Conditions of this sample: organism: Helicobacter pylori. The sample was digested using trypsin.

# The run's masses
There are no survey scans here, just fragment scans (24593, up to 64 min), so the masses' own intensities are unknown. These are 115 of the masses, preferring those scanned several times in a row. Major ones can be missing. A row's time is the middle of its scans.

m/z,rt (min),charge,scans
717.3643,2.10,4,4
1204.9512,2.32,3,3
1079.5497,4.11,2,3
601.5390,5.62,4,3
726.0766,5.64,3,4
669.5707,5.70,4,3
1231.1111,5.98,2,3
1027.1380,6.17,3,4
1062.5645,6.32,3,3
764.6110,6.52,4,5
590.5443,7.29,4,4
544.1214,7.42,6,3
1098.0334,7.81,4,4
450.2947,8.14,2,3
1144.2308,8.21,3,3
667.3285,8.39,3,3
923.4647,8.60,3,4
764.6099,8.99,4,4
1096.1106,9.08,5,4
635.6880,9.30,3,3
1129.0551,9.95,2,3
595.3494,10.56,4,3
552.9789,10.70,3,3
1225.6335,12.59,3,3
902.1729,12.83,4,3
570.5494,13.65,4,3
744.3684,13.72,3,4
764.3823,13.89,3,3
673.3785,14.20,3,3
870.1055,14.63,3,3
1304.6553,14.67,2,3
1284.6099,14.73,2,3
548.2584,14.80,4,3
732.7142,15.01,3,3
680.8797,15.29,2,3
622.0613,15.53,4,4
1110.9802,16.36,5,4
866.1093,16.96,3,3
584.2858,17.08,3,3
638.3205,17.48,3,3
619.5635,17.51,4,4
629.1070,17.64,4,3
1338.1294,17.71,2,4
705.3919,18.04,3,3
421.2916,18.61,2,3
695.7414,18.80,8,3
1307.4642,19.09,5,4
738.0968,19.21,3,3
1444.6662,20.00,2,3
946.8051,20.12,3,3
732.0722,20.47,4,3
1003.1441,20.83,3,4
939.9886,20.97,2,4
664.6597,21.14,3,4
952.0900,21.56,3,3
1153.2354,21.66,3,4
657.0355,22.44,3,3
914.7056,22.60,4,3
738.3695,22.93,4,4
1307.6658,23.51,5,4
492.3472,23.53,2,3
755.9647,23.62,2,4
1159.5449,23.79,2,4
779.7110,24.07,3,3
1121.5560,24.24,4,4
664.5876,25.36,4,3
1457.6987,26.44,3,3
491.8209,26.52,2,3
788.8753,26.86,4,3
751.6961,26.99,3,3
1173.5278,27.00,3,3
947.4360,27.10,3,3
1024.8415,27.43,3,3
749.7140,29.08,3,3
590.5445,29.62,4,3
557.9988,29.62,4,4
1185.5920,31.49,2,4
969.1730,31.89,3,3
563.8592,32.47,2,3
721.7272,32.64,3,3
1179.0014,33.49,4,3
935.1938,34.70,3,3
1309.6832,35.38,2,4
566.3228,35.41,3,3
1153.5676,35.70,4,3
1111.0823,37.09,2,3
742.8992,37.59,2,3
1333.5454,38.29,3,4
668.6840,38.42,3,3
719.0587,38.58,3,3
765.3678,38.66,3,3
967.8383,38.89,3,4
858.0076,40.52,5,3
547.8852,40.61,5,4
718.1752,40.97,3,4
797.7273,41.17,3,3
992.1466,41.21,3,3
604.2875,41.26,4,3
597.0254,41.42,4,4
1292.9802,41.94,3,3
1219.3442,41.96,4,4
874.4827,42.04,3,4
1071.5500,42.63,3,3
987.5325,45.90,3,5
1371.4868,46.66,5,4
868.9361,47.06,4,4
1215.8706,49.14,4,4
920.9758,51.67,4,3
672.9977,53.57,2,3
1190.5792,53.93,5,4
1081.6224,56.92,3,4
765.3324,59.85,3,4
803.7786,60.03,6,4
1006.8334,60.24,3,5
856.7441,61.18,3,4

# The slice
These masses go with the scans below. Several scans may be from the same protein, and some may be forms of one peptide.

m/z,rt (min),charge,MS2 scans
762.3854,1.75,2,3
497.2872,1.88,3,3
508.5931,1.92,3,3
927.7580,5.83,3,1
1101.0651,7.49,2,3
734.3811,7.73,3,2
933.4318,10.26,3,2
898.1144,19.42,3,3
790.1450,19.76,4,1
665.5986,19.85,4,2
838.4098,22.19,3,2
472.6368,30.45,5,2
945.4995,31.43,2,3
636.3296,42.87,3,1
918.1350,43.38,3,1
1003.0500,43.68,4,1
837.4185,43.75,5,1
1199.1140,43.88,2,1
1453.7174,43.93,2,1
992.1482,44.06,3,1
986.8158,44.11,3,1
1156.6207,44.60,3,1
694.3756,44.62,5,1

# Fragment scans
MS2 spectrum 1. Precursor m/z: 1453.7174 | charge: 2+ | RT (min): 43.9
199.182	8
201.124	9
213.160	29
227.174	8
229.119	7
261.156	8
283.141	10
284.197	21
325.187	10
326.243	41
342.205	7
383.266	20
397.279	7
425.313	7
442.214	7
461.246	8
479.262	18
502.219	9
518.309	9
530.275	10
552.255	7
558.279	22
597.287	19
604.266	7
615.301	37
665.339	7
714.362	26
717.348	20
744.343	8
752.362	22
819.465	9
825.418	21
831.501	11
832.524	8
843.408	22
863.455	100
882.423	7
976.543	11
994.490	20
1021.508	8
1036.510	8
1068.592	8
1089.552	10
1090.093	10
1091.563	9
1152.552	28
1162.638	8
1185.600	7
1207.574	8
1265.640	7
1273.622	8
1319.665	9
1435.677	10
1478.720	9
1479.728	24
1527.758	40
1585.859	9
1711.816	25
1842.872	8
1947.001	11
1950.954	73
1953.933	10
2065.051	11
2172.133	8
ID: GVETDLVEIPANWYLDDLPPMMFIK (confidence 90%)
Source protein: Peptidoglycan deacetylase (pgdA, O25080)
Assigned peaks: PAN internal (283.141), LVE internal (342.205), b5 (502.219), b6-H2O (597.287), PPMMF internal (604.266), b6 (615.301), b7 (714.362), PPMMFI internal (717.348), b8 (843.408), y7 (863.455), y8 (976.543), y9 (1091.563), y11 (1319.665), y16 (1950.954)

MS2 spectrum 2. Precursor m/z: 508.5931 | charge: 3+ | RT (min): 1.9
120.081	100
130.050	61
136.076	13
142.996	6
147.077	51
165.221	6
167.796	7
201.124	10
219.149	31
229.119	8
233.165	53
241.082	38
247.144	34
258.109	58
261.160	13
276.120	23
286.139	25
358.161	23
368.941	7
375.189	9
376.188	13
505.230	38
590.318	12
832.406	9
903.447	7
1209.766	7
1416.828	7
ID: FIEDLVDAVFVEQ (confidence 98%)
Source protein: Signal recognition particle receptor FtsY (ftsY, Q9ZL80)
Assigned peaks: Imm-F (120.081), y1-NH3 (130.050), y1 (147.077), DL-CO internal (201.124), VF-CO internal (219.149), DL internal (229.119), a2 (233.165), VF internal (247.144), y2-H2O (258.109), b2 (261.160), y2 (276.120), VDA internal (286.139), y3-NH3 (358.161), y3 (375.189), FVE internal (376.188), b4 (505.230), b7 (832.406), b8 (903.447)

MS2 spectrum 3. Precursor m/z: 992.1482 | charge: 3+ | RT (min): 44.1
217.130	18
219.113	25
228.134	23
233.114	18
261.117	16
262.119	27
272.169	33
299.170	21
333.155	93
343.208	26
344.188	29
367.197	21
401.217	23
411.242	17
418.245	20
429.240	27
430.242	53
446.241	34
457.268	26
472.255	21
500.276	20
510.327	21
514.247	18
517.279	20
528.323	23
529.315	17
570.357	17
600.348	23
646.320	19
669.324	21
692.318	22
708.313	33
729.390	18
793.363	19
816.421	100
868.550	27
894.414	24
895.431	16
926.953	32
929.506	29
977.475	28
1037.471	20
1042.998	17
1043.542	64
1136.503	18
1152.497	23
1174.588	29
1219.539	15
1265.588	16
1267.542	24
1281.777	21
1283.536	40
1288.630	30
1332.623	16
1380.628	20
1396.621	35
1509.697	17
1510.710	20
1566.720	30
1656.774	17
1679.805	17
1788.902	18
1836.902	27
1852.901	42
ID: AFNLAEMLMTPVFLLMDETVGHM(ox)YGK (confidence 98%)
Source protein: 2-oxoglutarate synthase subunit alpha (BIZ48_02815, A0A0K9MSJ2)
Assigned peaks: b2 (219.113), NLA internal (299.170), b3 (333.155), y3 (367.197), a4 (418.245), b4 (446.241), b5 (517.279), b6 (646.320), y6 (708.313), y16++ (926.953), y17++ (977.475), y9 (1037.471), y18++ (1042.998), y10 (1152.497), y11-CH4SO (1219.539), y11 (1283.536), y12-CH4SO (1332.623), y12 (1396.621), y13 (1509.697), y13 isotope (1510.710), y14 (1656.774), y16-CH4SO (1788.902), y16 (1852.901)

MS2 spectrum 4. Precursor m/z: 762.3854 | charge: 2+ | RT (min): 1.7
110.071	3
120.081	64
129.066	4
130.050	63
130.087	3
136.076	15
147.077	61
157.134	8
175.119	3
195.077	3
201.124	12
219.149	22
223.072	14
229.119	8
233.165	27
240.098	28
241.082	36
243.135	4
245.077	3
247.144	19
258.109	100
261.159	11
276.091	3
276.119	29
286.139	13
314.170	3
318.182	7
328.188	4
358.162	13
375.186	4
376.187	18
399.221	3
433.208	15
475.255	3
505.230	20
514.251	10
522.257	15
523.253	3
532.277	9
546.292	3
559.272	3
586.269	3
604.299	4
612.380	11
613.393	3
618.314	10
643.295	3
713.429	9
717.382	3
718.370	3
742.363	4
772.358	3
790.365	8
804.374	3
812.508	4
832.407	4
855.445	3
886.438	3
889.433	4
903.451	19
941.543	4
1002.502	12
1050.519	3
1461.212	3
Same neutral mass as scan 2, at another charge and at about the same time. The peaks in common include scan 2's b2, b4, b7, b8, y1, y2 and y3.
ID: FIEDLVDAVFVEQ (confidence 98%)
Source protein: Signal recognition particle receptor FtsY (ftsY, Q9ZL80)
Assigned peaks: Imm-F (120.081), y1-H2O (129.066), y1-NH3 (130.050), y1 (147.077), DL-CO internal (201.124), VF-CO internal (219.149), DL internal (229.119), a2 (233.165), IE internal (243.135), ED internal (245.077), VF internal (247.144), y2-H2O (258.109), b2 (261.159), y2 (276.119), VDA internal (286.139), AVF internal (318.182), DLV internal (328.188), y3-NH3 (358.162), y3 (375.186), FVE internal (376.187), LVDA internal (399.221), DAVF internal (433.208), VFVE internal (475.255), b4 (505.230), y4 (522.257), y5-NH3 (604.299), b5 (618.314), b6 (717.382), y7-NH3 (790.365), b7 (832.407), y8-NH3 (889.433), b8 (903.451)

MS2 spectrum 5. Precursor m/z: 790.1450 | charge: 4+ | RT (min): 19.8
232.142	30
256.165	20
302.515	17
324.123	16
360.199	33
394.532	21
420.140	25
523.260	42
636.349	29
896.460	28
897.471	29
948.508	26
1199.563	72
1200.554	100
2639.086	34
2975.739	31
ID: ALALGASSVMIGSLLAGTEESPGDFM(ox)IYQGR (confidence 60%); or something else (confidence 40%)
Source protein: Inosine-5'-monophosphate dehydrogenase (guaB, P56088), if the peptide is right
Assigned peaks: y2 (232.142), b3 (256.165), y3 (360.199), y4 (523.260), y5 (636.349), y10 (1199.563)

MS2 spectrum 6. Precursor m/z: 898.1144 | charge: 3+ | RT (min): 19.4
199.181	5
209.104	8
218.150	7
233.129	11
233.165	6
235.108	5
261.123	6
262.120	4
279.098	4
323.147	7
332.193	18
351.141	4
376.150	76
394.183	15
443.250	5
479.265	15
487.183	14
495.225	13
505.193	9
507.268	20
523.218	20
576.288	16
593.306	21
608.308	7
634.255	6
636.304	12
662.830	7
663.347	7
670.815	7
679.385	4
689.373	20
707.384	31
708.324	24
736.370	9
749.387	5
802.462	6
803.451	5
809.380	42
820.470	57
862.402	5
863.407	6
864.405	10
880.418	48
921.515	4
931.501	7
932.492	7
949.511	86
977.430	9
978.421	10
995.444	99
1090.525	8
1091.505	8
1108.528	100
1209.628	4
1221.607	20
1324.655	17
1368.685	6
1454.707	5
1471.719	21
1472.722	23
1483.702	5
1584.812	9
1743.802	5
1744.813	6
ID: AHNALSLIEPYDFIIDATDNFNAK (confidence 99%)
Source protein: HesA/MoeB/ThiF family protein (F7218_04665, A0A7K1P0N7)
Assigned peaks: b2 (209.104), y2 (218.150), PY-CO internal (233.129), PY internal (261.123), NF internal (262.120), YD internal (279.098), b3 (323.147), y3 (332.193), PYD internal (376.150), b4 (394.183), SLIE internal (443.250), y4 (479.265), EPYD internal (505.193), b5 (507.268), PYDF internal (523.218), b6-H2O (576.288), y5 (593.306), PYDFI internal (636.304), b12++ (662.830), a7 (679.385), b7-H2O (689.373), b7 (707.384), b13++ (736.370), PYDFII internal (749.387), b8-H2O (802.462), y7 (809.380), b8 (820.470), y8-H2O (862.402), y15-H2O++ (863.407), y8 (880.418), a9 (921.515), b9-H2O (931.501), b9-NH3 (932.492), b9 (949.511), y9-H2O (977.430), y9-NH3 (978.421), y9 (995.444), y10-H2O (1090.525), y10-NH3 (1091.505), y10 (1108.528), b11 (1209.628), y11 (1221.607), b12 (1324.655), y12 (1368.685), b13-NH3 (1454.707), b13 (1471.719), b13 isotope (1472.722), y13 (1483.702), b14 (1584.812)

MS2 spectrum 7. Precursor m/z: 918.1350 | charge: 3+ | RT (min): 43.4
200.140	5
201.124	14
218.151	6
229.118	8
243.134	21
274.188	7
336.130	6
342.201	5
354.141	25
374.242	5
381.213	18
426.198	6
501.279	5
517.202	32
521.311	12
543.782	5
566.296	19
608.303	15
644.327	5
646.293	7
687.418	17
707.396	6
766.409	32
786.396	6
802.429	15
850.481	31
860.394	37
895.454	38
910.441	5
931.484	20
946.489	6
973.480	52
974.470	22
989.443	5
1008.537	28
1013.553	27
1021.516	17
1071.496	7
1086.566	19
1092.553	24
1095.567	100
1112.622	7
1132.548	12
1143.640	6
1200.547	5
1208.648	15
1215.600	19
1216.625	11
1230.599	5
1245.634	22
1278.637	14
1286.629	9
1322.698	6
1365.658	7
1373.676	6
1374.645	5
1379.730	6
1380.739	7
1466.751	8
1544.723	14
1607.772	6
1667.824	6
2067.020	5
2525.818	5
ID: DTHYPFVLLEASGNISLESINAYAK (confidence 99%)
Source protein: a variant or close relative of nicotinate-nucleotide diphosphorylase (carboxylating) (HG562_06655, A0AAE7P8S6)
Assigned peaks: y2-H2O (200.140), y2-NH3 (201.124), y2 (218.151), LE internal (243.134), b3-H2O (336.130), b3 (354.141), y3 (381.213), b4 (517.202), b9++ (543.782), y5 (566.296), b10++ (608.303), y7 (766.409), b7 (860.394), y8 (895.454), b8 (973.480), y9 (1008.537), b9 (1086.566), y10 (1095.567), y11 (1208.648), b10 (1215.600), b11 (1286.629), y12 (1322.698), b12 (1373.676), y13 (1379.730), y13 isotope (1380.739), y14 (1466.751), b14 (1544.723)

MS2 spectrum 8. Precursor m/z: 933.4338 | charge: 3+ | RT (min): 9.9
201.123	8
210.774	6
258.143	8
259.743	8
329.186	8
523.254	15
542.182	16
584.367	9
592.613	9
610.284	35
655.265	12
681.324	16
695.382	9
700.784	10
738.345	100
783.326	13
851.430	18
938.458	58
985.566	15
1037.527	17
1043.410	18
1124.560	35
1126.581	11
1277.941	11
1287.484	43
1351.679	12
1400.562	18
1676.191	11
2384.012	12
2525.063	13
ID: C(cam)GGHFIQMEDEISGISVSLGASMSGTK (confidence 90%)
Source protein: 2-oxoglutarate synthase subunit alpha (BIZ48_02815, A0A0K9MSJ2)
Assigned peaks: IS internal (201.123), ISG internal (258.143), y5 (523.254), y6 (610.284), y7 (681.324), b12-NH3++ (700.784), y8 (738.345), b7-NH3 (783.326), y9 (851.430), y10 (938.458), y11 (1037.527), b9-NH3 (1043.410), y12 (1124.560), b11-NH3 (1287.484), b12-NH3 (1400.562)

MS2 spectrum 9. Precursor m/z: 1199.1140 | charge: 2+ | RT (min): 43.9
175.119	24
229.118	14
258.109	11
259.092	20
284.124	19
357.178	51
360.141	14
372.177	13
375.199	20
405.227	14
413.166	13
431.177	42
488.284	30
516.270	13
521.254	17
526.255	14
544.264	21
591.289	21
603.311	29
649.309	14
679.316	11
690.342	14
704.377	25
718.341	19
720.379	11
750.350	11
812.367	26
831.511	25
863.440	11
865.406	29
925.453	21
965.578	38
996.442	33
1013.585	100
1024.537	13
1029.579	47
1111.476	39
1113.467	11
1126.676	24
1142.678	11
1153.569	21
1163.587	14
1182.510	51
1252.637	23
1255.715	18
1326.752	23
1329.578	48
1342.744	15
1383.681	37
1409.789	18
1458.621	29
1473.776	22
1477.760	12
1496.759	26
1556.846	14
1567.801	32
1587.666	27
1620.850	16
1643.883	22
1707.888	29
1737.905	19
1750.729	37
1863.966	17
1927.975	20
ID: VEQIGYSFM(ox)AEIPLVIADVMR (confidence 99%)
Source protein: 2-oxoglutarate synthase subunit alpha (BIZ48_02815, A0A0K9MSJ2)
Assigned peaks: y1 (175.119), b2 (229.118), b3 (357.178), y3 (405.227), y5 (591.289), b6 (690.342), y6 (704.377), y9 (1013.585), y10 (1126.676), y11 (1255.715), y12 (1326.752), y13-CH4SO (1409.789), y13 (1473.776), y14-CH4SO (1556.846), y14 (1620.850), y15-CH4SO (1643.883), y15 (1707.888), y17-CH4SO (1863.966), y17 (1927.975)

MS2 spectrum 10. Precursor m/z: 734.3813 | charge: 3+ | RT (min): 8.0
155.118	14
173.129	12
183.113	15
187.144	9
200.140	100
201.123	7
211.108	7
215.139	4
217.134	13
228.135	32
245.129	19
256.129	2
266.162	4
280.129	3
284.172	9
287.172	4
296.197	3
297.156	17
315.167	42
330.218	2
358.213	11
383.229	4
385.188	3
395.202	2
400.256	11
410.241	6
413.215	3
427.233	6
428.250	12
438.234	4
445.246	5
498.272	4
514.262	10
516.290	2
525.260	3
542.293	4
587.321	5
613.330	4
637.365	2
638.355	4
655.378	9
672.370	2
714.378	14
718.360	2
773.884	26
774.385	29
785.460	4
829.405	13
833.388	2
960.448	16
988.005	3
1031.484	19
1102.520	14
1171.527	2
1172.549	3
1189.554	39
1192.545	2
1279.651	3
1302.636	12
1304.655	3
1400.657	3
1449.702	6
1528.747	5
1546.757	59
ID: NISLNIPFISAAMDTVTEHK (confidence 99%)
Source protein: a variant or close relative of Inosine-5'-monophosphate dehydrogenase (guaB, P56088)
Assigned peaks: IS-CO internal (173.129), IS-H2O internal (183.113), a2 (200.140), IS internal (201.123), b2-NH3 (211.108), PF-CO internal (217.134), b2 (228.135), PF internal (245.129), y2-H2O (266.162), y2 (284.172), a3 (287.172), b3-H2O (297.156), b3 (315.167), IPF internal (358.213), y3-H2O (395.202), a4 (400.256), b4-H2O (410.241), y3 (413.215), b4 (428.250), PFIS internal (445.246), y4 (514.262), b5 (542.293), PFISAA internal (587.321), y5 (613.330), b6-H2O (637.365), b6-NH3 (638.355), b6 (655.378), y6 (714.378), y14++ (773.884), y14++ isotope (774.385), y7 (829.405), y8 (960.448), y9 (1031.484), y10 (1102.520), y11 (1189.554), y12 (1302.636), y13 (1449.702), y14-H2O (1528.747), y14 (1546.757)

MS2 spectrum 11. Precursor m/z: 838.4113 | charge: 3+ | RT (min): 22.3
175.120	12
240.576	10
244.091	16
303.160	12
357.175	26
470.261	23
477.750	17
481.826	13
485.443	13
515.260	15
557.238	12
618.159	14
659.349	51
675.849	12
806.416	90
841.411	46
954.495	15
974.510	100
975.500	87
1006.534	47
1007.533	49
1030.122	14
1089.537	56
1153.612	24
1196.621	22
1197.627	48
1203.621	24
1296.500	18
ID: unknown

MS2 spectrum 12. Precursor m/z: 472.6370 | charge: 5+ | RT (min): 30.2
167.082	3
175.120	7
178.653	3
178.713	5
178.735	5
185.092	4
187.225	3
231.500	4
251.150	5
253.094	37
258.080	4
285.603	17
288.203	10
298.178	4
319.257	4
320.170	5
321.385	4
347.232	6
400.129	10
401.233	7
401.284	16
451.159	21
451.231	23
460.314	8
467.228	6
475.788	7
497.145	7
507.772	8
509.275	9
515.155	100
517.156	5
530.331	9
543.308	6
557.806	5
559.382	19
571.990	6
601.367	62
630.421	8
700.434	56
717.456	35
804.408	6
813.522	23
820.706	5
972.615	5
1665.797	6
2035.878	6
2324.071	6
ID: DHM(ox)DMPSLHSLEHLVAEIIR (confidence 99%)
Source protein: S-ribosylhomocysteine lyase (luxS, O24931)
Assigned peaks: PS-H2O internal (167.082), y1 (175.120), PS internal (185.092), LH internal (251.150), b2 (253.094), b4++ (258.080), y2 (288.203), PSL internal (298.178), b3 (400.129), y3 (401.284), b4-CH4SO (451.159), HSLE internal (467.228), y8++ (475.788), b4-H2O (497.145), b4 (515.155), y4 (530.331), y15+++ (571.990), y5 (601.367), y6 (700.434), y7 (813.522)

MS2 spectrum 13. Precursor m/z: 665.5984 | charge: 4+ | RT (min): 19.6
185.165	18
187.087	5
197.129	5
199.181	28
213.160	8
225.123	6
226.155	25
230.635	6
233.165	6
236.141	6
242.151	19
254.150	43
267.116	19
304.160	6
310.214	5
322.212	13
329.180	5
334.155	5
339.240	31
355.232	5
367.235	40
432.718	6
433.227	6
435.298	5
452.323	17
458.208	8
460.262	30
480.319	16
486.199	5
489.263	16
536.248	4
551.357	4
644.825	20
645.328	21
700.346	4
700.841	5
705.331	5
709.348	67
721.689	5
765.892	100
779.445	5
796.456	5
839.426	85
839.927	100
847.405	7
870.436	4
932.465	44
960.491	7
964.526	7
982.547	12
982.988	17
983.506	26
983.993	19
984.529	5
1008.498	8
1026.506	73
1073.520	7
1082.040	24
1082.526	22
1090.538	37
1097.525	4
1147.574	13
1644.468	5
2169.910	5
ID: no reliable match

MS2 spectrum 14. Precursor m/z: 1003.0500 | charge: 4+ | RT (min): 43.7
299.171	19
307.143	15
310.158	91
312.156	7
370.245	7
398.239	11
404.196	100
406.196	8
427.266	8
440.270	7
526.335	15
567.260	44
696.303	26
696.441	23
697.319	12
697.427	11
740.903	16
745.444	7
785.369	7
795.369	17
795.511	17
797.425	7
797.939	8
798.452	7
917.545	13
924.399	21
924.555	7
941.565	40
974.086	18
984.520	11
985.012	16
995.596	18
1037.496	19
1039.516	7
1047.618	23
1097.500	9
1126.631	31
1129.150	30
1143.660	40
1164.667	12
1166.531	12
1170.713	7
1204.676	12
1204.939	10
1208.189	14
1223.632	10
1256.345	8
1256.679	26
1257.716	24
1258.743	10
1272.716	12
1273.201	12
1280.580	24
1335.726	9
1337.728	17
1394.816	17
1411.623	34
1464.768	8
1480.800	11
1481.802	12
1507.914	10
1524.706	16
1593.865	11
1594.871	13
ID: IQGVVITHGTDTLEESAYFLNLVLHSTKPVVLVGAMR isolated at M+1 (confidence 90%)
Source protein: Probable L-asparaginase (F7209_00010, A0ABD6HGJ5)
Assigned peaks: b3 (299.171), a4 (370.245), b4 (398.239), y7 (745.444), b15++ (797.425), y17++ (917.545), y9 (941.565), y18++ (974.086), y19++ (1047.618), y20++ (1129.150), y21++ (1164.667), y11 (1170.713), y22++ (1208.189), y35+++ (1256.345), y35+++ isotope (1256.679), y12 (1257.716), y23++ (1272.716), b13 (1335.726), y13 (1394.816), b14 (1464.768)

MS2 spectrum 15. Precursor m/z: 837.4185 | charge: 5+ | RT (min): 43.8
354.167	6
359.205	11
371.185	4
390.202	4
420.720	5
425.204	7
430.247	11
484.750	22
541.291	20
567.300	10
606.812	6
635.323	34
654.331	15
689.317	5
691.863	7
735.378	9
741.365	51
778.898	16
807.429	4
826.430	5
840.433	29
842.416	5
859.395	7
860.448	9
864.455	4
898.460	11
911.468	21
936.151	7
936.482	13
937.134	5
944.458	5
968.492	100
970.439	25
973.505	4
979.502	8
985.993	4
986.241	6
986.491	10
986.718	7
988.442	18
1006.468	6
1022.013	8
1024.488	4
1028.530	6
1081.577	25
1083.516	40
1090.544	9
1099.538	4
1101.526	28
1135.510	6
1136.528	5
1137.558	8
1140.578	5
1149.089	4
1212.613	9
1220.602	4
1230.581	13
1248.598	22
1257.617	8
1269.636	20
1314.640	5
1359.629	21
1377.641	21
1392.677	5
ID: EIEAMREELFEIDTALLHGVC(cam)GISSLGMIGAVSSHASPR (confidence 99%)
Source protein: Putative L-lactate dehydrogenase subunit YkgG (BCM300_00142, A0A238GTJ9)
Assigned peaks: b3-H2O (354.167), y3 (359.205), y7++ (371.185), ELF internal (390.202), y8++ (420.720), b4-H2O (425.204), y4 (430.247), y10++ (484.750), y11++ (541.291), y5 (567.300), y12++ (606.812), y13++ (635.323), y6 (654.331), b11++ (689.317), y14++ (691.863), y15++ (735.378), y7 (741.365), y16++ (778.898), y25+++ (826.430), y8 (840.433), b7 (859.395), y27+++ (898.460), y9 (911.468), y28+++ (936.151), y28+++ isotope (936.482), y10 (968.492), b8-H2O (970.439), b8 (988.442), y21++ (1022.013), y11 (1081.577), b9-H2O (1083.516), y22++ (1090.544), b19++ (1099.538), b9 (1101.526), b20-NH3++ (1140.578), b20++ (1149.089), y12 (1212.613), a10 (1220.602), b10-H2O (1230.581), b10 (1248.598), b22++ (1257.617), y13 (1269.636), b11-H2O (1359.629), b11 (1377.641), b25-NH3++ (1392.677)

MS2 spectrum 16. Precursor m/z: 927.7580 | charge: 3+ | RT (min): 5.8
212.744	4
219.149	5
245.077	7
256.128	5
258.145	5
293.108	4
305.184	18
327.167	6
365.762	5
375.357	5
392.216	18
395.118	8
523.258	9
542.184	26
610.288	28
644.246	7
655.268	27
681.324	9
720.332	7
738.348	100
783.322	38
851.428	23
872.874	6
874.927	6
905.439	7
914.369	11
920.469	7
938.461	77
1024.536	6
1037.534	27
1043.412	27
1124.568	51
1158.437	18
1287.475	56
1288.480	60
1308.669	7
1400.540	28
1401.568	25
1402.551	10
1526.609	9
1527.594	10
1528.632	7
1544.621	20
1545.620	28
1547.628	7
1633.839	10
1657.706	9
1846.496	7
Relative to scan 8, the neutral mass is about 17.03 Da lighter. Recurring here: that scan's y5, y6, y7, y8, y9, y10, y11 and y12.
ID: C(pyrocam)GGHFIQMEDEISGISVSLGASMSGTK (confidence 70%); or something else (confidence 30%)
Source protein: 2-oxoglutarate synthase subunit alpha (BIZ48_02815, A0A0K9MSJ2), if the peptide is right
Assigned peaks: ED internal (245.077), ISG internal (258.145), y3 (305.184), y4 (392.216), b4 (395.118), y5 (523.258), b5 (542.184), y6 (610.288), b11++ (644.246), b6 (655.268), y7 (681.324), y8-H2O (720.332), y8 (738.348), b7 (783.322), y9 (851.428), b16++ (872.874), b8 (914.369), y10 (938.461), y11 (1037.534), b9 (1043.412), y12 (1124.568), b10 (1158.437), b11 (1287.475), b11 isotope (1288.480), b14-H2O (1526.609), b14-NH3 (1527.594), b14 (1544.621), b14 isotope (1545.620), b15 (1657.706)

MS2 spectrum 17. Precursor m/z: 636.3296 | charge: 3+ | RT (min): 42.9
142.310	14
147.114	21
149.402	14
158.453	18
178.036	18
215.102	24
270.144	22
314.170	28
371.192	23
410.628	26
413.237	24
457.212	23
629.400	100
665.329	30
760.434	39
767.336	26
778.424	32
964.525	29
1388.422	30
ID: GVVDVVVC(cam)DGFMGNVVLK (confidence 90%)
Source protein: Phosphate acyltransferase (plsX, O24993)
Assigned peaks: y1 (147.114), VVD internal (314.170), b4 (371.192), VVDV internal (413.237), y6 (629.400), y7 (760.434), y9 (964.525)

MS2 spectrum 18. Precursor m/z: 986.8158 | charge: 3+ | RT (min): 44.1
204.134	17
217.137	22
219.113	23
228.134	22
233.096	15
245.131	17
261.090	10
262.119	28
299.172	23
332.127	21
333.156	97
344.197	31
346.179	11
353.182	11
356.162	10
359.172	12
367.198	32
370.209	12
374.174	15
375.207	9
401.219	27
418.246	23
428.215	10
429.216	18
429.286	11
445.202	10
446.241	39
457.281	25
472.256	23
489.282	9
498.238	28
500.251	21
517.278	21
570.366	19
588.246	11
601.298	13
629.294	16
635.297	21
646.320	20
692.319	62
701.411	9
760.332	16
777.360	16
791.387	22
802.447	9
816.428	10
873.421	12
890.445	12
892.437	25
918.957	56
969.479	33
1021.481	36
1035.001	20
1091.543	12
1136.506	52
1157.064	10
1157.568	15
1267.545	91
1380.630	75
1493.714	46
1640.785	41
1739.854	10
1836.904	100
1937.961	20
Relative to scan 3, this peptide measures about 16.00 Da lighter. Shared peaks include scan 3's b2, b3, b4, b5, b6 and y3. Shifted by that mass: scan 3's y6 to 692.319, y10 to 1136.506, y11 to 1267.545, y12 to 1380.630, y13 to 1493.714.
ID: AFNLAEMLMTPVFLLMDETVGHMYGK (confidence 99%)
Source protein: 2-oxoglutarate synthase subunit alpha (BIZ48_02815, A0A0K9MSJ2)
Assigned peaks: y2 (204.134), ML-CO internal (217.137), b2 (219.113), NL internal (228.134), MT internal (233.096), ML internal (245.131), EM internal (261.090), FN internal (262.119), NLA internal (299.172), AEM internal (332.127), b3 (333.156), PVF internal (344.197), LMT internal (346.179), EML-H2O internal (356.162), y3 (367.198), EML internal (374.174), a4 (418.246), NLAE internal (428.215), b4-NH3 (429.216), b4 (446.241), PVFL internal (457.281), a5 (489.282), y4 (498.238), b5-NH3 (500.251), b5 (517.278), PVFLL internal (570.366), b6-NH3 (629.294), y5 (635.297), b6 (646.320), y6 (692.319), PVFLLM internal (701.411), b7-NH3 (760.332), b7 (777.360), y7 (791.387), b8-NH3 (873.421), b8 (890.445), y8 (892.437), y16++ (918.957), y17++ (969.479), b9 (1021.481), y18++ (1035.001), y19++ (1091.543), y10 (1136.506), y20++ (1157.064), y20++ isotope (1157.568), y11 (1267.545), y12 (1380.630), y13 (1493.714), y14 (1640.785), y15 (1739.854), y16 (1836.904), b17 (1937.961)

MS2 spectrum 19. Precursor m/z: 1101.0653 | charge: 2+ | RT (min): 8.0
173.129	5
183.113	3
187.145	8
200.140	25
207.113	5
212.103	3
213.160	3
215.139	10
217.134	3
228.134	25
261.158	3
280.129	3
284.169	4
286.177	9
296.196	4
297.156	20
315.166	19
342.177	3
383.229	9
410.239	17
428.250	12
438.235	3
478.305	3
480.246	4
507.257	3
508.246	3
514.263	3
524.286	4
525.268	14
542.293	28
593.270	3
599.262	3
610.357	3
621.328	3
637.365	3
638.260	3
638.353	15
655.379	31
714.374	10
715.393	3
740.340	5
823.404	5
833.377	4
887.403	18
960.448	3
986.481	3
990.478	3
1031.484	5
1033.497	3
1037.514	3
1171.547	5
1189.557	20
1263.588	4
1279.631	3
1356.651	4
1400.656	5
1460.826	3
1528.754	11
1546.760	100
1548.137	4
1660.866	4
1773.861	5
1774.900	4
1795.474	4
Same neutral mass as scan 10, in a different charge state and at about the same time. Shared peaks include scan 10's b6, y2, y4, y6, y8, y9, y11 and y14.
ID: NISLNIPFISAAMDTVTEHK (confidence 99%)
Source protein: a variant or close relative of Inosine-5'-monophosphate dehydrogenase (guaB, P56088)
Assigned peaks: a2 (200.140), b2 (228.134), FI internal (261.158), y2 (284.169), b3-H2O (297.156), b3 (315.166), b4-H2O (410.239), b4 (428.250), y4 (514.263), b5-H2O (524.286), b5-NH3 (525.268), b5 (542.293), b6-H2O (637.365), b6-NH3 (638.353), b6 (655.379), y6 (714.374), y8 (960.448), y9 (1031.484), y11-H2O (1171.547), y11 (1189.557), y14-H2O (1528.754), y14 (1546.760)

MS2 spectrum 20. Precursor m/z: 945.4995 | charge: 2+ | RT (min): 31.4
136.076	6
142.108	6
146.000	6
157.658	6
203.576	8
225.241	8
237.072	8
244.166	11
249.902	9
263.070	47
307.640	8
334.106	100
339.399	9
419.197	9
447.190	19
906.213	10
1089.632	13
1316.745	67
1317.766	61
ID: M(ox)DALTTPSNWQRVKVK (confidence 60%); or something else (confidence 40%)
Source protein: Restriction endonuclease subunit S (C2R92_03515, A0A2T6STW3), if the peptide is right
Assigned peaks: b2 (263.070), b3 (334.106), a4 (419.197), b4 (447.190)

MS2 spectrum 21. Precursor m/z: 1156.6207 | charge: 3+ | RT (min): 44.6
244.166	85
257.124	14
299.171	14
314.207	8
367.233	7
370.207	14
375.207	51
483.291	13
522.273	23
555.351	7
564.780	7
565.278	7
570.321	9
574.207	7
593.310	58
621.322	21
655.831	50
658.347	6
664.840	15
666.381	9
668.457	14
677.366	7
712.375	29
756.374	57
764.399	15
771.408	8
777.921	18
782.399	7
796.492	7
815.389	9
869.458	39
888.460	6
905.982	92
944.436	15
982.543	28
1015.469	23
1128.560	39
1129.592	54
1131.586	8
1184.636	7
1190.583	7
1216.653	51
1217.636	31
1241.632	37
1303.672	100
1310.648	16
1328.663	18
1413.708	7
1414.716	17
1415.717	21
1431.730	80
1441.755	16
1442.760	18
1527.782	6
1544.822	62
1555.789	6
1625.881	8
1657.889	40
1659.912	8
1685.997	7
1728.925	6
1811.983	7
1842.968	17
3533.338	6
ID: NNESEKLEALLSLIANALLQSSFLLYAFMPK (confidence 99%)
Source protein: Methionine--tRNA ligase (metG, P56127)
Assigned peaks: y2 (244.166), ANA internal (257.124), IAN internal (299.171), LLS internal (314.207), IANA internal (370.207), y3 (375.207), y4 (522.273), b10++ (564.780), b10++ isotope (565.278), b5 (574.207), y5 (593.310), b11++ (621.322), b12-H2O++ (655.831), b12++ (664.840), b13-H2O++ (712.375), y6 (756.374), y13-NH3++ (764.399), b14++ (777.921), b7 (815.389), y7 (869.458), b17++ (905.982), b8 (944.436), y8 (982.543), b9 (1015.469), b10 (1128.560), y10 (1216.653), b11 (1241.632), y11 (1303.672), b12-H2O (1310.648), b12 (1328.663), y12-H2O (1413.708), y12-NH3 (1414.716), y12-NH3 isotope (1415.717), y12 (1431.730), b13 (1441.755), b13 isotope (1442.760), y13-NH3 (1527.782), y13 (1544.822), b15 (1625.881), y14 (1657.889), y15 (1728.925), y16 (1842.968)

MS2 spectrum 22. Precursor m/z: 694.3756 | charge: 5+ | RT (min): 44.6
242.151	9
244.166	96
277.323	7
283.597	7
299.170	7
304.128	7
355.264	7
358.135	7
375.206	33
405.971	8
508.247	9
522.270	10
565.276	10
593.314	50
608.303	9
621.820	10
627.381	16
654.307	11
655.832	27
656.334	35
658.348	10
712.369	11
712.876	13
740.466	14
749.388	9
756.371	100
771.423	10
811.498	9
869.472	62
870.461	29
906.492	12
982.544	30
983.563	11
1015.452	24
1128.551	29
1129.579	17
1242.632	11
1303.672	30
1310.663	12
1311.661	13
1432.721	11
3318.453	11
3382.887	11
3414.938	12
Same neutral mass as scan 21, in a different charge state and at about the same time. The peaks in common include scan 21's b10, y2, y3, y4, y5, y6, y8 and y11.
ID: NNESEKLEALLSLIANALLQSSFLLYAFMPK (confidence 90%)
Source protein: Methionine--tRNA ligase (metG, P56127)
Assigned peaks: LQ internal (242.151), y2 (244.166), IAN internal (299.170), b3 (358.135), y3 (375.206), y4 (522.270), y5 (593.314), b12-H2O++ (655.832), b12-H2O++ isotope (656.334), b13-H2O++ (712.369), b13-H2O++ isotope (712.876), y6 (756.371), b16++ (870.461), y8 (982.544), b10 (1128.551), y11 (1303.672), b12-H2O (1310.663), b12-H2O isotope (1311.661)

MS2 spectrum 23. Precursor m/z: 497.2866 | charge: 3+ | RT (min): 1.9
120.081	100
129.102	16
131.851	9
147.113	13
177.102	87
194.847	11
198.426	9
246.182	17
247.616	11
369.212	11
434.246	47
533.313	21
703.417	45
ID: GFPTGLLTGLVGMVK (confidence 90%)
Source protein: DNA polymerase I (polA, P56105)
Assigned peaks: Imm-F (120.081), y1-H2O (129.102), y1 (147.113), a2 (177.102), y2 (246.182), PTGL internal (369.212), y4 (434.246), y5 (533.313), y7 (703.417)

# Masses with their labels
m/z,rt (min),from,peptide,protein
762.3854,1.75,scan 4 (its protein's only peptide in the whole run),FIEDLVDAVFVEQ,ftsY (rests on one peptide)
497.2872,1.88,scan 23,GFPTGLLTGLVGMVK,polA
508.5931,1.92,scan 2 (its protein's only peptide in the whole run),FIEDLVDAVFVEQ,ftsY (rests on one peptide)
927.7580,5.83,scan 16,C(pyrocam)GGHFIQMEDEISGISVSLGASMSGTK (uncertain),"2-oxoglutarate synthase subunit alpha (A0A0K9MSJ2), if the peptide is right"
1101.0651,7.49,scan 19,NISLNIPFISAAMDTVTEHK,a variant or close relative of guaB
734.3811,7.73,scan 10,NISLNIPFISAAMDTVTEHK,a variant or close relative of guaB
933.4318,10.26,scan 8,C(cam)GGHFIQMEDEISGISVSLGASMSGTK,2-oxoglutarate synthase subunit alpha (A0A0K9MSJ2)
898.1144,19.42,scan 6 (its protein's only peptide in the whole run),AHNALSLIEPYDFIIDATDNFNAK,HesA/MoeB/ThiF family protein (A0A7K1P0N7) (rests on one peptide)
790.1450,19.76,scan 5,ALALGASSVMIGSLLAGTEESPGDFM(ox)IYQGR (uncertain),"guaB, if the peptide is right"
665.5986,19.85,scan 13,unknown,-
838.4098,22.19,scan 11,unknown,-
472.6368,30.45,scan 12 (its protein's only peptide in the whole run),DHM(ox)DMPSLHSLEHLVAEIIR,luxS (rests on one peptide)
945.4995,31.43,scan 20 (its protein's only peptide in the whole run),M(ox)DALTTPSNWQRVKVK (uncertain),"Restriction endonuclease subunit S (A0A2T6STW3), if the peptide is right (rests on one peptide)"
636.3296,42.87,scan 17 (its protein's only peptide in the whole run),GVVDVVVC(cam)DGFMGNVVLK,plsX (rests on one peptide)
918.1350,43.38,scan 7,DTHYPFVLLEASGNISLESINAYAK,a variant or close relative of nicotinate-nucleotide diphosphorylase (carboxylating) (A0AAE7P8S6)
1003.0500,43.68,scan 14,IQGVVITHGTDTLEESAYFLNLVLHSTKPVVLVGAMR isolated at M+1,Probable L-asparaginase (A0ABD6HGJ5)
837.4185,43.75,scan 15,EIEAMREELFEIDTALLHGVC(cam)GISSLGMIGAVSSHASPR,Putative L-lactate dehydrogenase subunit YkgG (A0A238GTJ9)
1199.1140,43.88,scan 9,VEQIGYSFM(ox)AEIPLVIADVMR,2-oxoglutarate synthase subunit alpha (A0A0K9MSJ2)
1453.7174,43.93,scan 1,GVETDLVEIPANWYLDDLPPMMFIK,pgdA
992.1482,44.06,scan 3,AFNLAEMLMTPVFLLMDETVGHM(ox)YGK,2-oxoglutarate synthase subunit alpha (A0A0K9MSJ2)
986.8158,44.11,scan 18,AFNLAEMLMTPVFLLMDETVGHMYGK,2-oxoglutarate synthase subunit alpha (A0A0K9MSJ2)
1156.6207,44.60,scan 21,NNESEKLEALLSLIANALLQSSFLLYAFMPK,metG
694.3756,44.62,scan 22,NNESEKLEALLSLIANALLQSSFLLYAFMPK,metG

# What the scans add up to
- Scans 3, 8, 9 and 18: 3 peptides of 2-oxoglutarate synthase subunit alpha (BIZ48_02815, A0A0K9MSJ2). These scans cover residues 46-72, 86-106 and 153-178 of its 375 residues. Scan 16 may belong here too.